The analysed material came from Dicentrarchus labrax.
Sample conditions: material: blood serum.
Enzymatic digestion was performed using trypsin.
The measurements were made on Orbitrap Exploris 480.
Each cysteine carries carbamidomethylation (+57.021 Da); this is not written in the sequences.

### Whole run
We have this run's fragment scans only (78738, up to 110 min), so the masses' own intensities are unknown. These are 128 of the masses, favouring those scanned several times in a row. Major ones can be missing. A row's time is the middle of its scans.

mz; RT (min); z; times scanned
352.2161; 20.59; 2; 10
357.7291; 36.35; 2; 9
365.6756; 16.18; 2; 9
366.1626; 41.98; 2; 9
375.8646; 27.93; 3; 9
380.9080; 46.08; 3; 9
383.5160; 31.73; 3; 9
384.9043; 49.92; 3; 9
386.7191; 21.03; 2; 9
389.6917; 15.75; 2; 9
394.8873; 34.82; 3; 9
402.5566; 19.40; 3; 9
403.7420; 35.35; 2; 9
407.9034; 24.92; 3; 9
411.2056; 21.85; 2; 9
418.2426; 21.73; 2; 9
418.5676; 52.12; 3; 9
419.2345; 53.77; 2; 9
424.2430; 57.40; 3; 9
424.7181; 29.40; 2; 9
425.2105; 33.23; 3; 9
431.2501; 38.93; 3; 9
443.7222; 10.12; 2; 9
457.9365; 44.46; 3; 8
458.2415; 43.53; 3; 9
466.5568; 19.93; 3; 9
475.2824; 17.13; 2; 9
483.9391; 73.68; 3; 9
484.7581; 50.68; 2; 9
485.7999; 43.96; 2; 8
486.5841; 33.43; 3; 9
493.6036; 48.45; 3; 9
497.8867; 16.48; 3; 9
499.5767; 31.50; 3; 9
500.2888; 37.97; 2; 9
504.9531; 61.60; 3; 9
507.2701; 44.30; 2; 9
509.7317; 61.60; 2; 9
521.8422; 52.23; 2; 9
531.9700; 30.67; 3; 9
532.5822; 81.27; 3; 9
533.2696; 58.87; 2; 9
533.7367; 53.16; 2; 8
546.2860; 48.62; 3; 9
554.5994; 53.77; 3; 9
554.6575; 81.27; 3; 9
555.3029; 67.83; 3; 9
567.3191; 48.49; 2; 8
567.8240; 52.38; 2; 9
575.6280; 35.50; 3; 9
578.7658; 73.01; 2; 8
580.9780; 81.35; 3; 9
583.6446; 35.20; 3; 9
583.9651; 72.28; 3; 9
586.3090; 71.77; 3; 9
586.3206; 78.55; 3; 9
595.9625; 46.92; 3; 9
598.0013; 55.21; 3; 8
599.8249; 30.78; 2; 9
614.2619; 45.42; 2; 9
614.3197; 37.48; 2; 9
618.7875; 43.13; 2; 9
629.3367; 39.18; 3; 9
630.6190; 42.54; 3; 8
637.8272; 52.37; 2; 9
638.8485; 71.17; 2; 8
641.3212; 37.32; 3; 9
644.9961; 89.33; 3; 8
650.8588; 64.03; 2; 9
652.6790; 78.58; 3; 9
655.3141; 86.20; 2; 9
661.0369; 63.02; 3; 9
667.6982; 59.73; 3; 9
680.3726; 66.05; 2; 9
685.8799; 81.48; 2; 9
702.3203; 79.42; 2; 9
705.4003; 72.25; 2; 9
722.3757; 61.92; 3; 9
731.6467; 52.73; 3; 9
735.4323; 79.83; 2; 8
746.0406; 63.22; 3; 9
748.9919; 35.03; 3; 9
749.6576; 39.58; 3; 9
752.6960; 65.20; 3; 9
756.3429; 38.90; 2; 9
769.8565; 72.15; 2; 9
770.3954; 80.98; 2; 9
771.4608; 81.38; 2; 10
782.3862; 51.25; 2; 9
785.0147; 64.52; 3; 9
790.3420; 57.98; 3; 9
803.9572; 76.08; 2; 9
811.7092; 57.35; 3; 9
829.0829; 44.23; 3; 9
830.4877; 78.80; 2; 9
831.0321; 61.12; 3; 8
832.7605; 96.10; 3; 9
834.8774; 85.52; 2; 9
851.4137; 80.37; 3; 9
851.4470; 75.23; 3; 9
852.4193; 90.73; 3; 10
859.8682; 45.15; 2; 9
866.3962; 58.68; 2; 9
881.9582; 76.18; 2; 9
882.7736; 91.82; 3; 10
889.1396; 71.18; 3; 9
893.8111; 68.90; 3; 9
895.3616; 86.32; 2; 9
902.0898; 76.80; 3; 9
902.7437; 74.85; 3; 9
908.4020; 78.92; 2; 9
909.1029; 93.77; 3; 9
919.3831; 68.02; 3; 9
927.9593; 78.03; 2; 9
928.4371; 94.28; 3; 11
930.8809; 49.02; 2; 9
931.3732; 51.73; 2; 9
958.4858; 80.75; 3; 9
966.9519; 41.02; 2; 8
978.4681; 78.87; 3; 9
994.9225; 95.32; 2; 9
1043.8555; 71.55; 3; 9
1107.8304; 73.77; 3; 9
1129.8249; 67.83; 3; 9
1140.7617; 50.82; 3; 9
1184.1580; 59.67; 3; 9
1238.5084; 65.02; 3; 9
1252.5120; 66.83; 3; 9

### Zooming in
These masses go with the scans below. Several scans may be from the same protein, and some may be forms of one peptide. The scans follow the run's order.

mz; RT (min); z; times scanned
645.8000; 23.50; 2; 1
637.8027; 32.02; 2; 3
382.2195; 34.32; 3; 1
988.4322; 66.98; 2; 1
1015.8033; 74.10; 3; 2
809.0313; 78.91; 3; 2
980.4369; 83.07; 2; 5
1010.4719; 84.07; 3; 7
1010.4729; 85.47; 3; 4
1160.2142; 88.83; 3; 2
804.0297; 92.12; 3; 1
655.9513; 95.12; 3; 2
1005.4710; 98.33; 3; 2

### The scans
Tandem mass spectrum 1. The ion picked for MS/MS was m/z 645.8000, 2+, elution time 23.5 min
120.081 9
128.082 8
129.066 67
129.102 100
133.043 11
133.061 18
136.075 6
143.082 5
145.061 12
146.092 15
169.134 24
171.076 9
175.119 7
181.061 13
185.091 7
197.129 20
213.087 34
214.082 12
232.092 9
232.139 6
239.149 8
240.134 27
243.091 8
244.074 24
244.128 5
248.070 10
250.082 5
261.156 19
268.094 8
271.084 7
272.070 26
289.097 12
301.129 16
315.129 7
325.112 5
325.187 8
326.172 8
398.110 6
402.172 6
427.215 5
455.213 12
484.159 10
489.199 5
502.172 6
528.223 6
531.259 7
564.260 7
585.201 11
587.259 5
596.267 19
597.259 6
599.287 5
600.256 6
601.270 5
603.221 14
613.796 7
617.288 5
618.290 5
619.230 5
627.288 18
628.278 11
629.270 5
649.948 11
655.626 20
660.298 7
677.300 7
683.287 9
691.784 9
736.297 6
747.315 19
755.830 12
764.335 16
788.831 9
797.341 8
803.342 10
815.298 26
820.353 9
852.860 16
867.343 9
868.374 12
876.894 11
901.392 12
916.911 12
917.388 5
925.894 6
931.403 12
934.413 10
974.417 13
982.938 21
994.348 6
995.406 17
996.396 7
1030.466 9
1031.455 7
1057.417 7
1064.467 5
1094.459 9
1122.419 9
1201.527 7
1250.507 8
Assigned peaks: 175.119 y1 +R, 232.139 y2 +G, 736.297 y6, 867.343 y7 +M, 995.406 y8 +Q, 1094.459 y9 +V, 596.267 y10++ +P, 197.129 b2 +VP, 803.342 y7-CH4SO, 931.403 y8-CH4SO, 489.199 y8-H2O++, 1030.466 y9-CH4SO, 587.259 y10-H2O++, 169.134 a2, 613.796 p-CH4SO++
Rank 1: VPVQMM(ox)NNEGR (80%); or VPVQM(ox)MNNEGR (10%)
These differ only in where the modification sits.
Source protein: Thyroxine-binding globulin (LOC127375470, A0A8P4KNY5)

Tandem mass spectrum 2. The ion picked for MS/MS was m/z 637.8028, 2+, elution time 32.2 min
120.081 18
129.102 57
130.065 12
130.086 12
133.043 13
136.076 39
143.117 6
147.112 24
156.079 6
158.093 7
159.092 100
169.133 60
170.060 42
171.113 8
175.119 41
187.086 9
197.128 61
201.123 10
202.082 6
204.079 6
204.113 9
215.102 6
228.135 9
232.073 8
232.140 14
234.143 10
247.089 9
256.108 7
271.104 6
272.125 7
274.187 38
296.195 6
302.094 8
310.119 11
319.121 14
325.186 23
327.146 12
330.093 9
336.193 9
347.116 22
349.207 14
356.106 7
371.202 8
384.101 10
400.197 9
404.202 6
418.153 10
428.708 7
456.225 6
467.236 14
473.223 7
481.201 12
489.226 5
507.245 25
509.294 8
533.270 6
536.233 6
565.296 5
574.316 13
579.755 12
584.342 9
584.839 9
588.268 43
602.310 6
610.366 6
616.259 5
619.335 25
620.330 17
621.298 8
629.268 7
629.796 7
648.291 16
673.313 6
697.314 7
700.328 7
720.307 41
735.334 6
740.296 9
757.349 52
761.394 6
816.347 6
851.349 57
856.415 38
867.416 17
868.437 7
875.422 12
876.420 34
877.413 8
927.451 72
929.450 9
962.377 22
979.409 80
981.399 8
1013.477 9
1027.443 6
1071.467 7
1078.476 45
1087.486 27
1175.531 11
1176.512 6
Assigned peaks: 175.119 y1 +R, 232.140 y2 +G, 720.307 y6, 851.349 y7 +M, 979.409 y8 +Q, 1078.476 y9 +V, 1175.531 y10 +P, 588.268 y10++, 197.128 b2 +VP, 296.195 b3 +V, 158.093 y1-NH3, 962.377 y8-NH3, 481.201 y8-H2O++, 579.755 y10-NH3++, 169.133 a2, 325.186 int(PVQ), 456.225 int(PVQM)
Rank 1: VPVQMMNNEGR (99%)
Source protein: Thyroxine-binding globulin (LOC127375470, A0A8P4KNY5)

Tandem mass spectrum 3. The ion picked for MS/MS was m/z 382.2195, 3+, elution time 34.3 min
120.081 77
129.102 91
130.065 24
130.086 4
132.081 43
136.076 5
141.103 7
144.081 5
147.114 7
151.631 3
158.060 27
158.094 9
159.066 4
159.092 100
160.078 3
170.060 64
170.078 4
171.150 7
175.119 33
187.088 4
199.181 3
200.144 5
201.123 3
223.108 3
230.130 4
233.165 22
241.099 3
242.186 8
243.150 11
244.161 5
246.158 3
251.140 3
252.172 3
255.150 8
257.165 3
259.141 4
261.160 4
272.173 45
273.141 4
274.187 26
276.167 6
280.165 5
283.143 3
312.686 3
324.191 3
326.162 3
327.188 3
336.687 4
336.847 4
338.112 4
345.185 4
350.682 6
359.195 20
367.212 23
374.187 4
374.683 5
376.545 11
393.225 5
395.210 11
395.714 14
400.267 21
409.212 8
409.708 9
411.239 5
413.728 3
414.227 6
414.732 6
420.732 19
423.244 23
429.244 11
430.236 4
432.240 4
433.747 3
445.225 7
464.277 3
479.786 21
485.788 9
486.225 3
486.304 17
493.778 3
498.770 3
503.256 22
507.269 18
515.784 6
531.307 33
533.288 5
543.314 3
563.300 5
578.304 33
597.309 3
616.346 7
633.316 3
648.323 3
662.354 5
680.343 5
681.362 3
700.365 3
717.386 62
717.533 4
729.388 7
Assigned peaks: 175.119 y1 +R, 272.173 y2 +P, 400.267 y3 +K, 531.307 y4 +M, 717.386 y5 +W, 359.195 y5++, 423.244 y6++ +K, 479.786 y7++ +L, 158.094 y1-NH3, 700.365 y5-NH3, 350.682 y5-NH3++, 414.732 y6-NH3++, 411.239 b3-NH3, 376.545 p-NH3+++, 159.092 Imm-W
Rank 1: WLKWMKPR (99%)
Source protein: Thyroxine-binding globulin (LOC127375470, A0A8P4KNY5)

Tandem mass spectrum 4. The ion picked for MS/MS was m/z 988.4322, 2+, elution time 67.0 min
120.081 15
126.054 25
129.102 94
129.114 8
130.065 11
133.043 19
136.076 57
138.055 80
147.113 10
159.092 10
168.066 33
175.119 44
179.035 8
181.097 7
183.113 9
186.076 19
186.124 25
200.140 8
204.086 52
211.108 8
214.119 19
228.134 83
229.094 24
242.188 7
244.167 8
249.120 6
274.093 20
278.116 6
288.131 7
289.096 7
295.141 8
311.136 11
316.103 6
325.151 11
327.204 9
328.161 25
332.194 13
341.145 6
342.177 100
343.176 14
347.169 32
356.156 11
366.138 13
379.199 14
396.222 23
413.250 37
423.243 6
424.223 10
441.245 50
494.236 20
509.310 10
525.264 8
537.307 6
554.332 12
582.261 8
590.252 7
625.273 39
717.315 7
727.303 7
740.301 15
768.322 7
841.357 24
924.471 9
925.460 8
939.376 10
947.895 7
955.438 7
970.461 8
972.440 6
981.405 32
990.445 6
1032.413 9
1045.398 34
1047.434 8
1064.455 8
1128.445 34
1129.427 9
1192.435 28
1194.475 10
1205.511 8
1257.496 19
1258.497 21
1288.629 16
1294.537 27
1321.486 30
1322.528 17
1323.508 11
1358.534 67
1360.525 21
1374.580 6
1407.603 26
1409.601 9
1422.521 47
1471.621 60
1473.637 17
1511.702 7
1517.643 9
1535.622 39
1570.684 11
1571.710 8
Assigned peaks: 175.119 y1 +R, 347.169 y3 +GD, 494.236 y4 +F, 625.273 y5 +M, 740.301 y6 +D, 841.357 y7 +T, 1045.398 y9 +GM(ox), 1192.435 y10 +M(ox), 1321.486 y11 +E, 1422.521 y12 +T, 1535.622 y13 +L, 768.322 y13++, 228.134 b2 +LN, 342.177 b3 +N, 441.245 b4 +V, 554.332 b5 +L, 981.405 y9-CH4SO, 1128.445 y10-CH4SO, 1358.534 y12-CH4SO, 1471.621 y13-CH4SO, 1570.684 y14-CH4SO, 211.108 b2-NH3, 325.151 b3-NH3, 423.243 b4-H2O, 424.223 b4-NH3, 537.307 b5-NH3, 924.471 b9-CH4SO, 970.461 b9-H2O, 200.140 a2, 413.250 a4, 327.204 int(NVL), 328.161 int(NNV), 120.081 Imm-F, 129.114 Imm-R
Rank 1: LNNVLTEM(ox)GM(ox)TDMFGDR (99%)
Source protein: Thyroxine-binding globulin (LOC127375470, A0A8P4KNY5)

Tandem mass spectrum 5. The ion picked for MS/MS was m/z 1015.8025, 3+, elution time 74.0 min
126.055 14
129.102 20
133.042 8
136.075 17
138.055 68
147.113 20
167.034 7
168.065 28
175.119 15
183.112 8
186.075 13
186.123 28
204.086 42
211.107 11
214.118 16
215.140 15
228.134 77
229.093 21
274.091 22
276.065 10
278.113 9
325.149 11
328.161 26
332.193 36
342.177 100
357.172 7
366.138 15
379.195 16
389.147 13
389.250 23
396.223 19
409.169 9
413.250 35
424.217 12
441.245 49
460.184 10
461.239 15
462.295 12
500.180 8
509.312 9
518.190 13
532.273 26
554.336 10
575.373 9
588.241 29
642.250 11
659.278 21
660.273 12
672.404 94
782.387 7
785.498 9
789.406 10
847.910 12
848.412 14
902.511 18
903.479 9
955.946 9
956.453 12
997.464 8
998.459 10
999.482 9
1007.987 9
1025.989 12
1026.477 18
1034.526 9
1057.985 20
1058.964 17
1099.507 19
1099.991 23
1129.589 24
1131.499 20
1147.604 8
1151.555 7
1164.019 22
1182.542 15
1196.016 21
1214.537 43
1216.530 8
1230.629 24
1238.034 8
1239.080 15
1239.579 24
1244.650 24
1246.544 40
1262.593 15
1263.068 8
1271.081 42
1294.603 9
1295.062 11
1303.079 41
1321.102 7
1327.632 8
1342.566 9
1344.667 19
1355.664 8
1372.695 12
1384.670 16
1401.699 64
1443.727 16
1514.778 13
Compared with scan 4, the neutral mass is about 1069.54 Da heavier. Recurring here: scan 4's b2, b3, b4 and b5. Moved by the same mass, divided by the ion's charge: scan 4's y1 to 1244.650 (y12 here), y13++ to 1303.079 (y24++ here).
Assigned peaks: 147.113 y1 +K, 332.193 y3 +GQ, 461.239 y4 +E, 532.273 y5 +A, 789.406 y8 +SGI, 1244.650 y12, 782.387 y15++ +FGD, 847.910 y16++ +M, 955.946 y18++ +TD, 1057.985 y20++ +GM(ox), 1131.499 y21++ +M(ox), 1196.016 y22++ +E, 1246.544 y23++ +T, 1303.079 y24++ +L, 228.134 b2 +LN, 342.177 b3 +N, 441.245 b4 +V, 554.336 b5 +L, 129.102 y1-H2O, 1164.019 y22-CH4SO++, 1214.537 y23-CH4SO++, 1238.034 y23-NH3++, 1271.081 y24-CH4SO++, 211.107 b2-NH3, 325.149 b3-NH3, 424.217 b4-NH3, 413.250 a4, 328.161 int(NNV), 848.412 y16++ isotope, 956.453 y18++ isotope
Rank 1: LNNVLTEM(ox)GM(ox)TDMFGDRADLSGIAEGQK (98%)
Source protein: Thyroxine-binding globulin (LOC127375470, A0A8P4KNY5)
Likely interfering peptide: EIDCLGNTDDNLPSVTLR (2+, m/z 1016.48): 175.119 y1, 389.250 y3, 518.190 b4, 672.404 y6, 1129.589 y10, 1230.629 y11, 1344.667 y12, 1401.699 y13, 1514.778 y14

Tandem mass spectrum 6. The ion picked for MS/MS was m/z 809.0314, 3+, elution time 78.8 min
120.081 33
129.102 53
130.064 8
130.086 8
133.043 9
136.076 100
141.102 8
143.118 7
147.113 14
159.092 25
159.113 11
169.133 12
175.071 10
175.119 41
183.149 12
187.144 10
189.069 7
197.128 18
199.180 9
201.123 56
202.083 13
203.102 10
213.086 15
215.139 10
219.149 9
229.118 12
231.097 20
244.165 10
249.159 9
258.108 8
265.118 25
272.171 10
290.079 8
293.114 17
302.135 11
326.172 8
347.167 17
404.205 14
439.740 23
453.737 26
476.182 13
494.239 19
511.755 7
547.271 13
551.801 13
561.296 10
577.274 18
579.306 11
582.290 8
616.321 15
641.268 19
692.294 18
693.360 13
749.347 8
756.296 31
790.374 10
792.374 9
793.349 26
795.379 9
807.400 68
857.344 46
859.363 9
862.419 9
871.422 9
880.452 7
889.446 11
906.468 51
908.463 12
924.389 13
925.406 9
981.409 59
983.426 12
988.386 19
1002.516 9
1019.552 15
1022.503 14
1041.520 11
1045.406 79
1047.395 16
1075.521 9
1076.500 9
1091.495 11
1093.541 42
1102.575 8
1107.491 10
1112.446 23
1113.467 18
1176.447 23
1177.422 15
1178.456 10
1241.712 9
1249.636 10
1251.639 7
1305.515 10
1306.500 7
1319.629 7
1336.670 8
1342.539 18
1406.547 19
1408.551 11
Against scan 4, this peptide measures about 449.22 Da heavier. The peaks in common include that scan's y1, y3, y4 and y9.
Assigned peaks: 175.119 y1 +R, 347.167 y3 +GD, 494.239 y4 +F, 641.268 y5 +M(ox), 756.296 y6 +D, 857.344 y7 +T, 988.386 y8 +M, 1045.406 y9 +G, 1176.447 y10 +M, 1406.547 y12 +TE, 175.071 b2 +SS, 579.306 b5 +YKL, 693.360 b6 +N, 807.400 b7 +N, 404.205 b7++, 906.468 b8 +V, 453.737 b8++, 1019.552 b9 +L, 1249.636 b11 +TE, 577.274 y5-CH4SO, 793.349 y7-CH4SO, 924.389 y8-CH4SO, 981.409 y9-CH4SO, 1112.446 y10-CH4SO, 1342.539 y12-CH4SO, 561.296 b5-H2O, 790.374 b7-NH3, 889.446 b8-NH3, 1002.516 b9-NH3, 1102.575 b10-H2O, 551.801 b10-H2O++, 616.321 b11-H2O++, 187.144 int(LT-CO), 189.069 int(MG), 197.128 int(LT-H2O), 203.102 int(TE-CO), 213.086 int(TE-H2O), 215.139 int(LT), 231.097 int(TE), 120.081 Imm-F, 136.076 Imm-Y
Rank 1: SSYKLNNVLTEMGMTDM(ox)FGDR (99%)
Source protein: Thyroxine-binding globulin (LOC127375470, A0A8P4KNY5)

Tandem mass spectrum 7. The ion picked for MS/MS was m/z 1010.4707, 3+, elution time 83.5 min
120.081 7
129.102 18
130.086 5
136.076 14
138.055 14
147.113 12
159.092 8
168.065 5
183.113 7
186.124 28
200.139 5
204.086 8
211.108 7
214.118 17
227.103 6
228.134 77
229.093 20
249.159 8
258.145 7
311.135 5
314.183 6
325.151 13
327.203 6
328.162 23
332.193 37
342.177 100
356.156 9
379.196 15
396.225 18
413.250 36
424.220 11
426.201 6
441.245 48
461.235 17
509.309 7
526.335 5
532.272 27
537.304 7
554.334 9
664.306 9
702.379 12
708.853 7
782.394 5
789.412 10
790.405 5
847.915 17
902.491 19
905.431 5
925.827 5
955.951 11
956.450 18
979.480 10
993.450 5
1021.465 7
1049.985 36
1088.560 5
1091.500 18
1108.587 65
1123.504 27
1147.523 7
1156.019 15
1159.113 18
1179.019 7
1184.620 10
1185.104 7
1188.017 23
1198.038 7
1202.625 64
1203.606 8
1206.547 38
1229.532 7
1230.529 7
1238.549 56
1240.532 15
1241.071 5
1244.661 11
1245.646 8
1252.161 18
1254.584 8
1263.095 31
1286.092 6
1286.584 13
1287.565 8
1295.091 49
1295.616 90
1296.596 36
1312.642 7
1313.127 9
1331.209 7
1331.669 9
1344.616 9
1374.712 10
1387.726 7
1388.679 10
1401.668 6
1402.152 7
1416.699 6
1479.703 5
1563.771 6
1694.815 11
Compared with scan 5, the neutral mass is about 16.00 Da lighter. The peaks in common include that scan's y3, y4, y5, y8, y12, y15++, y16++ and y18++. Shifted by that mass, divided by the ion's charge: scan 5's y20++ to 1049.985, y21++ to 1123.504, y22++ to 1188.017, y23++ to 1238.549, y24++ to 1295.091.
Assigned peaks: 147.113 y1 +K, 332.193 y3 +GQ, 461.235 y4 +E, 532.272 y5 +A, 702.379 y7 +GI, 789.412 y8 +S, 902.491 y9 +L, 1088.560 y11 +AD, 1244.661 y12 +R, 1416.699 y14 +GD, 708.853 y14++, 1563.771 y15 +F, 782.394 y15++, 1694.815 y16 +M, 847.915 y16++, 905.431 y17++ +D, 955.951 y18++ +T, 1021.465 y19++ +M, 1049.985 y20++ +G, 1123.504 y21++ +M(ox), 1188.017 y22++ +E, 1238.549 y23++ +T, 1295.091 y24++ +L, 1344.616 y25++ +V, 1401.668 y26++ +N, 228.134 b2 +LN, 342.177 b3 +N, 441.245 b4 +V, 554.334 b5 +L, 129.102 y1-H2O, 130.086 y1-NH3, 258.145 y2-NH3, 1091.500 y21-CH4SO++, 1179.019 y22-H2O++, 1206.547 y23-CH4SO++, 1229.532 y23-H2O++, 1263.095 y24-CH4SO++, 1286.092 y24-H2O++, 1286.584 y24-NH3++, 211.108 b2-NH3, 325.151 b3-NH3, 424.220 b4-NH3, 537.304 b5-NH3, 1156.019 b21-NH3++, 1241.071 b23-NH3++, 200.139 a2, 314.183 a3, 413.250 a4, 526.335 a5, 186.124 int(NV-CO), 214.118 int(NV), 229.093 int(NN), 327.203 int(NVL), 328.162 int(NNV), 120.081 Imm-F, 956.450 y18++ isotope
Rank 1: LNNVLTEM(ox)GMTDMFGDRADLSGIAEGQK (98%)
Source protein: Thyroxine-binding globulin (LOC127375470, A0A8P4KNY5)

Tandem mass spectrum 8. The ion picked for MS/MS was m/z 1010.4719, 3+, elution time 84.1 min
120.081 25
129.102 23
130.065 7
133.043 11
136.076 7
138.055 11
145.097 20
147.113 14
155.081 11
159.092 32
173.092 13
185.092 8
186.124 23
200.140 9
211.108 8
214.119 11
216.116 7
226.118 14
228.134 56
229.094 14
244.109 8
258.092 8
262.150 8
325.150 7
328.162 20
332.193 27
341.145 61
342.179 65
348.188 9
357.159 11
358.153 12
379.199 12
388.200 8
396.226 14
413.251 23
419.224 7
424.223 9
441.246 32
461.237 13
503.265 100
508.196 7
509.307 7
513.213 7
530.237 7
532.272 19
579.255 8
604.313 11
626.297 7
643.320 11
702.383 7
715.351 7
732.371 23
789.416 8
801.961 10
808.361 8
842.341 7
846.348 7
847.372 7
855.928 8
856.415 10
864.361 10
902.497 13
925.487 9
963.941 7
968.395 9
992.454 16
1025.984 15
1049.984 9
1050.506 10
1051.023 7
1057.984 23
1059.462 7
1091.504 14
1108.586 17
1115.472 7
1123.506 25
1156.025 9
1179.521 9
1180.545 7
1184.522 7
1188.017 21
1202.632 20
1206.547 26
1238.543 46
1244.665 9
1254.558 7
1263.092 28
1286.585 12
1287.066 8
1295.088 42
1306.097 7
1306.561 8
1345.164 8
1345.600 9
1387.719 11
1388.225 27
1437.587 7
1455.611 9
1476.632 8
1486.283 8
Same precursor as scan 7. A modification may sit on another residue here, which would move the fragments between the two sites. Shared peaks include scan 7's y7, y8, y9, y12, y21++, y22++, y23++ and y24++.
Assigned peaks: 147.113 y1 +K, 332.193 y3 +GQ, 461.237 y4 +E, 532.272 y5 +A, 702.383 y7 +GI, 789.416 y8 +S, 902.497 y9 +L, 1244.665 y12 +RAD, 963.941 y18++, 1057.984 y20++ +GM, 1123.506 y21++ +M, 1188.017 y22++ +E, 1238.543 y23++ +T, 1295.088 y24++ +L, 228.134 b2 +LN, 342.179 b3 +N, 441.246 b4 +V, 129.102 y1-H2O, 1025.984 y20-CH4SO++, 1091.504 y21-CH4SO++, 1179.521 y22-NH3++, 1206.547 y23-CH4SO++, 1263.092 y24-CH4SO++, 1286.585 y24-NH3++, 211.108 b2-NH3, 325.150 b3-NH3, 424.223 b4-NH3, 1156.025 b21-NH3++, 1184.522 b22-NH3++, 200.140 a2, 413.251 a4, 328.162 int(NNV), 120.081 Imm-F
Rank 1: LNNVLTEMGMTDM(ox)FGDRADLSGIAEGQK (75%); or LNNVLTEMGM(ox)TDMFGDRADLSGIAEGQK (10%); or LNNVLTEM(ox)GMTDMFGDRADLSGIAEGQK (10%)
These differ only in where the modification sits.
Source protein: Thyroxine-binding globulin (LOC127375470, A0A8P4KNY5)

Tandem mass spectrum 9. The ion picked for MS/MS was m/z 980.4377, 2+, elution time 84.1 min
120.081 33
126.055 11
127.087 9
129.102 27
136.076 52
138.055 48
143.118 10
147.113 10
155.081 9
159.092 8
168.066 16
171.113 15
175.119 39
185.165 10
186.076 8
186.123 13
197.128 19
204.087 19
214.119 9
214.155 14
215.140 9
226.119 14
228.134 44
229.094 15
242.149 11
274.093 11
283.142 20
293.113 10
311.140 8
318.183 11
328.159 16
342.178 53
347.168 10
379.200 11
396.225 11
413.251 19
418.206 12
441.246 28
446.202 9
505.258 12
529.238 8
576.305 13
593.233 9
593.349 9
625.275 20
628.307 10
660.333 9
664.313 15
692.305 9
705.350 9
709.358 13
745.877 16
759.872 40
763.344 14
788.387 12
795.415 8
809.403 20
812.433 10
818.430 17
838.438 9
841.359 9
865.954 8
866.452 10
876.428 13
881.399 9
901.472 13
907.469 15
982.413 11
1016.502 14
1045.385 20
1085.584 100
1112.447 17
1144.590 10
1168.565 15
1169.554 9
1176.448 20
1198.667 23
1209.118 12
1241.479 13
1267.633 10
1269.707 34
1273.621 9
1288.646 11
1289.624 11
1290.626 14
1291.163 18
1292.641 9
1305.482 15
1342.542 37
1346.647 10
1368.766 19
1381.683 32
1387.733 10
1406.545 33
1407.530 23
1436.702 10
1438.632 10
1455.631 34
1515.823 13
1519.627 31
Relative to scan 4, the neutral mass is about 15.99 Da lighter. Shared peaks include scan 4's b2, b3, b4, y1, y3, y5 and y7. Moved by the same mass: scan 4's y10 to 1176.448, y11 to 1305.482, y12 to 1406.545, y13 to 1519.627.
Assigned peaks: 175.119 y1 +R, 347.168 y3 +GD, 625.275 y5 +MF, 841.359 y7 +TD, 1176.448 y10 +M(ox)GM, 1305.482 y11 +E, 1406.545 y12 +T, 1519.627 y13 +L, 228.134 b2 +LN, 342.178 b3 +N, 441.246 b4 +V, 1112.447 y10-CH4SO, 1342.542 y12-CH4SO, 1455.631 y13-CH4SO, 413.251 a4, 120.081 Imm-F
Rank 1: LNNVLTEM(ox)GMTDMFGDR (60%); or LNNVLTEMGM(ox)TDMFGDR (40%)
These differ only in where the modification sits.
Source protein: Thyroxine-binding globulin (LOC127375470, A0A8P4KNY5)

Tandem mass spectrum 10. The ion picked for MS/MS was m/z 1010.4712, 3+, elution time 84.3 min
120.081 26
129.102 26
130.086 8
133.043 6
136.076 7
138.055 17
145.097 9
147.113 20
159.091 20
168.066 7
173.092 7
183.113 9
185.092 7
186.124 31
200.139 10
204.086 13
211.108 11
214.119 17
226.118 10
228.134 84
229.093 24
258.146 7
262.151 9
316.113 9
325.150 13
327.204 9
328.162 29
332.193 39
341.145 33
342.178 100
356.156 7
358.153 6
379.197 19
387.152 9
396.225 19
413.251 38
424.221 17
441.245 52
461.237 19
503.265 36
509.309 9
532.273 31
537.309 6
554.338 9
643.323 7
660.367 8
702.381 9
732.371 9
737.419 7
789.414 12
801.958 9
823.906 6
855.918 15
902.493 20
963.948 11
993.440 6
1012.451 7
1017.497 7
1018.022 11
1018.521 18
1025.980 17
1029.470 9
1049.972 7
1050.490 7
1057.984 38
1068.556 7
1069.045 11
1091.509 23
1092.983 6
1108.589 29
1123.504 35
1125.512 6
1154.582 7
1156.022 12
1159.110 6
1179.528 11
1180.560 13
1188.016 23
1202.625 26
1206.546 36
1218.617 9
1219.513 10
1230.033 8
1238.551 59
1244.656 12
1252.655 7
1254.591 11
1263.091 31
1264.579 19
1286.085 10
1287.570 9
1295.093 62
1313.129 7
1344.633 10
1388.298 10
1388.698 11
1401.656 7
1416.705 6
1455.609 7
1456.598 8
Same precursor as scan 7. A modification may sit on another residue here, which would move the fragments between the two sites. The peaks in common include scan 7's y12, y14, y21++, y22++, y23++, y24++, y25++ and y26++.
Assigned peaks: 147.113 y1 +K, 332.193 y3 +GQ, 461.237 y4 +E, 532.273 y5 +A, 702.381 y7 +GI, 789.414 y8 +S, 902.493 y9 +L, 1244.656 y12 +RAD, 1416.705 y14 +GD, 855.918 y16++ +M(ox)F, 963.948 y18++ +TD, 1029.470 y19++ +M, 1057.984 y20++ +G, 1123.504 y21++ +M, 1188.016 y22++ +E, 1238.551 y23++ +T, 1295.093 y24++ +L, 1344.633 y25++ +V, 1401.656 y26++ +N, 228.134 b2 +LN, 342.178 b3 +N, 441.245 b4 +V, 554.338 b5 +L, 129.102 y1-H2O, 130.086 y1-NH3, 258.146 y2-NH3, 1025.980 y20-CH4SO++, 1091.509 y21-CH4SO++, 1179.528 y22-NH3++, 1206.546 y23-CH4SO++, 1230.033 y23-NH3++, 1263.091 y24-CH4SO++, 1286.085 y24-H2O++, 211.108 b2-NH3, 325.150 b3-NH3, 424.221 b4-NH3, 537.309 b5-NH3, 1156.022 b21-NH3++, 200.139 a2, 413.251 a4, 186.124 int(NV-CO), 214.119 int(NV), 229.093 int(NN), 327.204 int(NVL), 328.162 int(NNV), 120.081 Imm-F
Rank 1: LNNVLTEMGMTDM(ox)FGDRADLSGIAEGQK (98%)
Source protein: Thyroxine-binding globulin (LOC127375470, A0A8P4KNY5)

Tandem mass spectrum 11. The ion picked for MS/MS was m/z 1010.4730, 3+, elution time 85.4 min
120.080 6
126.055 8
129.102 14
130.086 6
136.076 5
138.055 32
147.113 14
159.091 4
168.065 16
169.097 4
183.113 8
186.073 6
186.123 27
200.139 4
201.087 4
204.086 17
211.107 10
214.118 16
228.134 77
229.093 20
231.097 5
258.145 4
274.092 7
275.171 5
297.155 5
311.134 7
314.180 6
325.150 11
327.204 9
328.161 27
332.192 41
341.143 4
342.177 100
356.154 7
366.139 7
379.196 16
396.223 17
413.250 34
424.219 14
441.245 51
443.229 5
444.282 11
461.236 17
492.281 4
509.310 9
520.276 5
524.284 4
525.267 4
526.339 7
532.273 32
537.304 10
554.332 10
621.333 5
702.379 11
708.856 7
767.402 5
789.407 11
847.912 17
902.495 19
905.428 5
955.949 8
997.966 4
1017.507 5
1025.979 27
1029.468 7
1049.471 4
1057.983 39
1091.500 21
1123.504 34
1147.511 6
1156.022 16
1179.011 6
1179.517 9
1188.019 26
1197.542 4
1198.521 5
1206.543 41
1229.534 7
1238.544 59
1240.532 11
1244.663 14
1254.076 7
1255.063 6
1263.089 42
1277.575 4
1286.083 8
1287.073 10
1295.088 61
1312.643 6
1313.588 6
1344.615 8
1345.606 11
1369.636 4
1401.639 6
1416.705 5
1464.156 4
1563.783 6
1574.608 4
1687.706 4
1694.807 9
The same precursor as scan 10. A modification may sit on another residue here, which would move the fragments between the two sites. The peaks in common include scan 10's y19++, y20++, y21++, y22++, y23++, y24++, y25++ and y26++.
Assigned peaks: 147.113 y1 +K, 275.171 y2 +Q, 332.192 y3 +G, 461.236 y4 +E, 532.273 y5 +A, 702.379 y7 +GI, 789.407 y8 +S, 902.495 y9 +L, 1244.663 y12 +RAD, 1416.705 y14 +GD, 708.856 y14++, 1563.783 y15 +F, 1694.807 y16 +M, 847.912 y16++, 905.428 y17++ +D, 955.949 y18++ +T, 1029.468 y19++ +M(ox), 1057.983 y20++ +G, 1123.504 y21++ +M, 1188.019 y22++ +E, 1238.544 y23++ +T, 1295.088 y24++ +L, 1344.615 y25++ +V, 1401.639 y26++ +N, 228.134 b2 +LN, 342.177 b3 +N, 441.245 b4 +V, 554.332 b5 +L, 129.102 y1-H2O, 130.086 y1-NH3, 258.145 y2-NH3, 443.229 y4-H2O, 1025.979 y20-CH4SO++, 1049.471 y20-NH3++, 1091.500 y21-CH4SO++, 1156.022 y22-CH4SO++, 1179.011 y22-H2O++, 1179.517 y22-NH3++, 1206.543 y23-CH4SO++, 1229.534 y23-H2O++, 1263.089 y24-CH4SO++, 1286.083 y24-H2O++, 1369.636 y26-CH4SO++, 211.107 b2-NH3, 325.150 b3-NH3, 424.219 b4-NH3, 537.304 b5-NH3, 200.139 a2, 314.180 a3, 413.250 a4, 186.123 int(NV-CO), 201.087 int(AE), 214.118 int(NV), 229.093 int(NN), 231.097 int(TE), 327.204 int(NVL), 328.161 int(NNV), 120.080 Imm-F
Rank 1: LNNVLTEMGM(ox)TDMFGDRADLSGIAEGQK (98%)
Source protein: Thyroxine-binding globulin (LOC127375470, A0A8P4KNY5)

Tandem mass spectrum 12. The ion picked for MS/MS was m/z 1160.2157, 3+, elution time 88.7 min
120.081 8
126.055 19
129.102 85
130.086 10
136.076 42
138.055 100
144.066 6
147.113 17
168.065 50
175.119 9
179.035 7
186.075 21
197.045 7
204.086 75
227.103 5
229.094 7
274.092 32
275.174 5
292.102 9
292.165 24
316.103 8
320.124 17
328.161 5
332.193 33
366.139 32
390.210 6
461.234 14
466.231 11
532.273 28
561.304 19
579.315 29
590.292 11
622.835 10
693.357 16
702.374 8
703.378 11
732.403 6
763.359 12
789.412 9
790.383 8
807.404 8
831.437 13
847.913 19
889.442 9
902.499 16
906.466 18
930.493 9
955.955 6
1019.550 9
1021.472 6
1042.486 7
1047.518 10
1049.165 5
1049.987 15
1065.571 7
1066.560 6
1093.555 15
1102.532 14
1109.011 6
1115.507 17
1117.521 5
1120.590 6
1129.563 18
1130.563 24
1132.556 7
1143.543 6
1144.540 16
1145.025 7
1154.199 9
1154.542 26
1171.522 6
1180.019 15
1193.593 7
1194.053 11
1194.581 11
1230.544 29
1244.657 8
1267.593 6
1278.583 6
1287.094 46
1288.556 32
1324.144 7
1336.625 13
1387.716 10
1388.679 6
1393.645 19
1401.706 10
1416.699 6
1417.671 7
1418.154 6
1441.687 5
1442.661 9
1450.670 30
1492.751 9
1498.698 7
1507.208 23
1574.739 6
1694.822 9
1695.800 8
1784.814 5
Against scan 5, this peptide measures about 433.24 Da heavier. Shared peaks include that scan's y1, y3, y4, y5, y8, y12, y16++ and y18++.
Assigned peaks: 147.113 y1 +K, 275.174 y2 +Q, 332.193 y3 +G, 461.234 y4 +E, 532.273 y5 +A, 702.374 y7 +GI, 789.412 y8 +S, 902.499 y9 +L, 1244.657 y12 +RAD, 622.835 y12++, 1416.699 y14 +GD, 1694.822 y16 +MF, 847.913 y16++, 955.955 y18++ +TD, 1021.472 y19++ +M, 1049.987 y20++ +G, 1115.507 y21++ +M, 1180.019 y22++ +E, 1230.544 y23++ +T, 1287.094 y24++ +L, 1336.625 y25++ +V, 1393.645 y26++ +N, 1450.670 y27++ +N, 1507.208 y28++ +L, 466.231 b4, 579.315 b5 +L, 693.357 b6 +N, 807.404 b7 +N, 906.466 b8 +V, 1019.550 b9 +L, 1120.590 b10 +T, 1784.814 b16, 1417.671 b26++, 129.102 y1-H2O, 130.086 y1-NH3, 1171.522 y22-NH3++, 1278.583 y24-NH3++, 1441.687 y27-H2O++, 1498.698 y28-NH3++, 320.124 b3-H2O, 561.304 b5-H2O, 790.383 b7-NH3, 889.442 b8-NH3, 1154.199 p-H2O+++, 1154.542 p-NH3+++, 229.094 int(NN), 292.165 int(YK), 328.161 int(NNV), 120.081 Imm-F, 136.076 Imm-Y
Rank 1: SSYKLNNVLTEMGMTDMFGDRADLSGIAEGQK (99%)
Source protein: Thyroxine-binding globulin (LOC127375470, A0A8P4KNY5)

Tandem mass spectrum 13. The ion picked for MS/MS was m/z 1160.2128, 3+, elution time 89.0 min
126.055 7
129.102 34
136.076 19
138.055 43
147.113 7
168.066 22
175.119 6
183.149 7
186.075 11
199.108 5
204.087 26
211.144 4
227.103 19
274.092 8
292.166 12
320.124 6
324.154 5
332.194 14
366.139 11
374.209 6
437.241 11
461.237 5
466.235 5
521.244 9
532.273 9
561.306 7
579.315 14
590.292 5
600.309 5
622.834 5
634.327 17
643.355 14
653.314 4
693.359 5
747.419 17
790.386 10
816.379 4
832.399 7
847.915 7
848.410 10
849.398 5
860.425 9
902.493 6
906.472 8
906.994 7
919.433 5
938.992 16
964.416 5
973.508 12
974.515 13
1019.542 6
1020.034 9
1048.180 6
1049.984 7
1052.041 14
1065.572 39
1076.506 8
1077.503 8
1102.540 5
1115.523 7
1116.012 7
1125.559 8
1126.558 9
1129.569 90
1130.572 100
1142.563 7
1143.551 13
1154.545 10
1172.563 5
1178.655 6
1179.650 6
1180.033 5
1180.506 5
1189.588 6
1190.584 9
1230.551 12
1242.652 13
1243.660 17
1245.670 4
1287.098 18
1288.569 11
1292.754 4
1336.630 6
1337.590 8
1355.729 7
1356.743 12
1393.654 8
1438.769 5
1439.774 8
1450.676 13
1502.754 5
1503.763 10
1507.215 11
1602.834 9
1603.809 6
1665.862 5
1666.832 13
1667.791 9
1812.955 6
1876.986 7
The same precursor as scan 12 and at about the same time. Shared peaks include scan 12's y20++, y22++, y23++, y24++, y25++, y26++, y27++ and y28++.
Assigned peaks: 147.113 y1 +K, 332.194 y3 +GQ, 461.237 y4 +E, 532.273 y5 +A, 902.493 y9, 622.834 y12++ +RAD, 847.915 y16++, 1049.984 y20++, 1180.033 y22++ +EM, 1230.551 y23++ +T, 1287.098 y24++ +L, 1336.630 y25++ +V, 1393.654 y26++ +N, 1450.676 y27++ +N, 1507.215 y28++ +L, 466.235 b4, 579.315 b5 +L, 693.359 b6 +N, 906.472 b8 +NV, 129.102 y1-H2O, 320.124 b3-H2O, 561.306 b5-H2O, 790.386 b7-NH3, 1154.545 p-NH3+++, 136.076 Imm-Y, 848.410 y16++ isotope
Rank 1: SSYKLNNVLTEMGMTDMFGDRADLSGIAEGQK (90%)
Source protein: Thyroxine-binding globulin (LOC127375470, A0A8P4KNY5)

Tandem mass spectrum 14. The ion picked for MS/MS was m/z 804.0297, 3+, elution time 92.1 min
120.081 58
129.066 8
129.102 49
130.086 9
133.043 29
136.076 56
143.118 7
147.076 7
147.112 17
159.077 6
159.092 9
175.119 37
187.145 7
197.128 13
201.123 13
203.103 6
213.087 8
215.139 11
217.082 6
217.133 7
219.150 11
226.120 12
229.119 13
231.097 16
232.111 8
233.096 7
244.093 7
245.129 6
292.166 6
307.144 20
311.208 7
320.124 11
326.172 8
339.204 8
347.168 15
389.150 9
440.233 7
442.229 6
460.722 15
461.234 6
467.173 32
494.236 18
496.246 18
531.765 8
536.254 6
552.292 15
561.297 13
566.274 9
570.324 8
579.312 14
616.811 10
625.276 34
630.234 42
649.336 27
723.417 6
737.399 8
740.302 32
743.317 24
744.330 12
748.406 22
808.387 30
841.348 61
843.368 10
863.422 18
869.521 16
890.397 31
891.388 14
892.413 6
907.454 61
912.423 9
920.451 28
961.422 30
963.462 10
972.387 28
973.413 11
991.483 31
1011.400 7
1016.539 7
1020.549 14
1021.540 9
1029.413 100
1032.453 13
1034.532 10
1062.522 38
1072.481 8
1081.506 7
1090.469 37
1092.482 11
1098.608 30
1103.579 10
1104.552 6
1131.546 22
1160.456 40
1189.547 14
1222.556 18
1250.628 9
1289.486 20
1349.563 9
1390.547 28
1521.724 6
Relative to scan 6, the neutral mass is about 15.01 Da lighter. Recurring here: that scan's b5, y1, y3 and y4.
Assigned peaks: 175.119 y1 +R, 347.168 y3 +GD, 494.236 y4 +F, 625.276 y5 +M, 740.302 y6 +D, 841.348 y7 +T, 972.387 y8 +M, 1029.413 y9 +G, 1160.456 y10 +M, 1289.486 y11 +E, 1390.547 y12 +T, 579.312 b5, 808.387 b7 +NN(deam), 907.454 b8 +V, 1020.549 b9 +L, 561.297 b10++ +T, 1250.628 b11 +E, 1032.453 b18++, 1011.400 y9-H2O, 743.317 y13-H2O++, 320.124 b3-H2O, 1103.579 b10-H2O, 1104.552 b10-NH3, 552.292 b10-H2O++, 616.811 b11-H2O++, 147.076 a2, 187.145 int(LT-CO), 197.128 int(LT-H2O), 203.103 int(TE-CO), 213.087 int(TE-H2O), 215.139 int(LT), 217.082 int(TD), 231.097 int(TE), 233.096 int(MT), 292.166 int(YK), 442.229 int(LNN(deam)V), 120.081 Imm-F, 136.076 Imm-Y
Rank 1: SSYKLNN(deam)VLTEMGMTDMFGDR (65%); or SSYKLN(deam)NVLTEMGMTDMFGDR (35%)
These differ only in where the modification sits.
Source protein: Thyroxine-binding globulin (LOC127375470, A0A8P4KNY5)

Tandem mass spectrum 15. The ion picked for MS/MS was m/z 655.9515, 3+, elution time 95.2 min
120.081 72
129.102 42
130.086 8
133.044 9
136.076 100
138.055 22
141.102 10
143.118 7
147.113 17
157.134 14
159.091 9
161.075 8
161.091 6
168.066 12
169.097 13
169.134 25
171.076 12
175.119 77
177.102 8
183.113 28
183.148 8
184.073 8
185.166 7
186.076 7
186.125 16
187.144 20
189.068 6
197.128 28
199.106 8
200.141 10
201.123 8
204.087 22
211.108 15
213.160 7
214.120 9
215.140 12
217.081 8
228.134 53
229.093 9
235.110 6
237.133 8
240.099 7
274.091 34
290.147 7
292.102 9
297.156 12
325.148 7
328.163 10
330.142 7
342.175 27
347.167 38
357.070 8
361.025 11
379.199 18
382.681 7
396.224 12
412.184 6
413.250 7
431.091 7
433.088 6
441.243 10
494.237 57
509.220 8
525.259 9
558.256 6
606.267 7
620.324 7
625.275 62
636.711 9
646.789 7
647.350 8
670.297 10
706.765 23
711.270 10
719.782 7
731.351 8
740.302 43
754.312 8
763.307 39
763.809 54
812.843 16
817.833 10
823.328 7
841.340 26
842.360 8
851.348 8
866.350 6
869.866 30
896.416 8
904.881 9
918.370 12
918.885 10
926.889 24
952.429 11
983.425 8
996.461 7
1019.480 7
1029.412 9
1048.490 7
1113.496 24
Relative to scan 4, this peptide measures about 10.02 Da lighter. The peaks in common include scan 4's b2, b3, b4, y1, y3, y4, y5 and y6. Shifted by that mass, divided by the ion's charge: that scan's y13++ to 763.307.
Assigned peaks: 175.119 y1 +R, 290.147 y2 +D, 347.167 y3 +G, 494.237 y4 +F, 625.275 y5 +M, 740.302 y6 +D, 1029.412 y9 +GMT, 706.765 y12++ +TE(na)M, 763.307 y13++ +L, 812.843 y14++ +V, 869.866 y15++ +N, 926.889 y16++ +N, 228.134 b2 +LN, 342.175 b3 +N, 441.243 b4 +V, 330.142 y3-NH3, 918.370 y16-NH3++, 211.108 b2-NH3, 325.148 b3-NH3, 200.141 a2, 413.250 a4, 983.425 p++, 161.075 int(MG-CO), 185.166 int(VL-CO), 186.125 int(NV-CO), 187.144 int(LT-CO), 189.068 int(MG), 197.128 int(LT-H2O), 213.160 int(VL), 214.120 int(NV), 215.140 int(LT), 217.081 int(TD), 229.093 int(NN), 328.163 int(NNV), 120.081 Imm-F, 763.809 y13++ isotope
Rank 1: LNNVLTEMGMTDMFGDR with a sodium ion in place of a proton (+21.982 Da); the site is not settled (90%)
Source protein: Thyroxine-binding globulin (LOC127375470, A0A8P4KNY5)

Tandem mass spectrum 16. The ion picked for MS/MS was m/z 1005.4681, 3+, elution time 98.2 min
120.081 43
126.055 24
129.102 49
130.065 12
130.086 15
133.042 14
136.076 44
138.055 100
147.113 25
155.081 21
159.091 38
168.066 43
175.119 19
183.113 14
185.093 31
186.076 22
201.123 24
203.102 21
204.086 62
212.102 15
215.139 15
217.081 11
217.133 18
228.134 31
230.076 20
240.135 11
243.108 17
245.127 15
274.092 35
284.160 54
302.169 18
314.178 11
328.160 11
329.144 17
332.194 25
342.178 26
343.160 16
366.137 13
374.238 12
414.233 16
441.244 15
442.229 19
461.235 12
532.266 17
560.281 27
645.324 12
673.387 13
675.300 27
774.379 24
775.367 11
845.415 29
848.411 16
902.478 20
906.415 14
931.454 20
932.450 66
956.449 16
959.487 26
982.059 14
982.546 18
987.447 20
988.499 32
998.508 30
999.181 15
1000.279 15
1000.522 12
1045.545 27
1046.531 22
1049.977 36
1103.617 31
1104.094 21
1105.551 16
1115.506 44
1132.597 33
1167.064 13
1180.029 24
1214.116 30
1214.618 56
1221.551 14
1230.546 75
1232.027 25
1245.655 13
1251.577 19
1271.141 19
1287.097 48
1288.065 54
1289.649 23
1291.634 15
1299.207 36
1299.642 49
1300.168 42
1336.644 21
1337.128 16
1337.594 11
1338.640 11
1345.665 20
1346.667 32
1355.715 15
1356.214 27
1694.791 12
Compared with scan 7, this peptide measures about 15.01 Da lighter. The peaks in common include scan 7's b2, y1, y3, y4, y5, y9, y16 and y20++.
Assigned peaks: 147.113 y1 +K, 332.194 y3 +GQ, 461.235 y4 +E, 532.266 y5 +A, 902.478 y9, 1694.791 y16, 1049.977 y20++, 1115.506 y21++ +M, 1180.029 y22++ +E, 1230.546 y23++ +T, 1287.097 y24++ +L, 1336.644 y25++ +V, 228.134 b2 +LN, 343.160 b3 +N(deam), 442.229 b4 +V, 129.102 y1-H2O, 130.086 y1-NH3, 314.178 y6-H2O++, 1221.551 y23-H2O++, 956.449 b9-NH3, 414.233 a4, 329.144 int(NN(deam)V), 120.081 Imm-F
Rank 1: LNN(deam)VLTEMGMTDMFGDRADLSGIAEGQK (75%); or LN(deam)NVLTEMGMTDMFGDRADLSGIAEGQK (10%)
These differ only in where the modification sits.
Source protein: Thyroxine-binding globulin (LOC127375470, A0A8P4KNY5)

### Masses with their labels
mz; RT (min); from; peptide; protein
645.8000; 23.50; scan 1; VPVQMM(ox)NNEGR (site uncertain); Thyroxine-binding globulin (A0A8P4KNY5)
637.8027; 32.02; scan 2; VPVQMMNNEGR; Thyroxine-binding globulin (A0A8P4KNY5)
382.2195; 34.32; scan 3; WLKWMKPR; Thyroxine-binding globulin (A0A8P4KNY5)
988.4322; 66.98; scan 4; LNNVLTEM(ox)GM(ox)TDMFGDR; Thyroxine-binding globulin (A0A8P4KNY5)
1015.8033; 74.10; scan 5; LNNVLTEM(ox)GM(ox)TDMFGDRADLSGIAEGQK; Thyroxine-binding globulin (A0A8P4KNY5)
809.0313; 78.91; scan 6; SSYKLNNVLTEMGMTDM(ox)FGDR; Thyroxine-binding globulin (A0A8P4KNY5)
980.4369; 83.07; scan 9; LNNVLTEM(ox)GMTDMFGDR (site uncertain); Thyroxine-binding globulin (A0A8P4KNY5)
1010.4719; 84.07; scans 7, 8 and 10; LNNVLTEM(ox)GMTDMFGDRADLSGIAEGQK; Thyroxine-binding globulin (A0A8P4KNY5)
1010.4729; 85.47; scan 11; LNNVLTEMGM(ox)TDMFGDRADLSGIAEGQK; Thyroxine-binding globulin (A0A8P4KNY5)
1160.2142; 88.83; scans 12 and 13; SSYKLNNVLTEMGMTDMFGDRADLSGIAEGQK; Thyroxine-binding globulin (A0A8P4KNY5)
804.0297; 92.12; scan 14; SSYKLNN(deam)VLTEMGMTDMFGDR (site uncertain); Thyroxine-binding globulin (A0A8P4KNY5)
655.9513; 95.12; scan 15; LNNVLTEMGMTDMFGDR and a sodium ion in place of a proton (+21.982 Da), position not fixed by the fragments; Thyroxine-binding globulin (A0A8P4KNY5)
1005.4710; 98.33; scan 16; LNN(deam)VLTEMGMTDMFGDRADLSGIAEGQK (site uncertain); Thyroxine-binding globulin (A0A8P4KNY5)

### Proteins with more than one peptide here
- Scans 1, 2, 3, 4, 5, 6, 7, 8, 9, 10, 11, 12, 13, 14, 15 and 16: 6 peptides of Thyroxine-binding globulin (LOC127375470, A0A8P4KNY5). These scans cover residues 238-248, 295-302 and 315-346 of its 415 residues.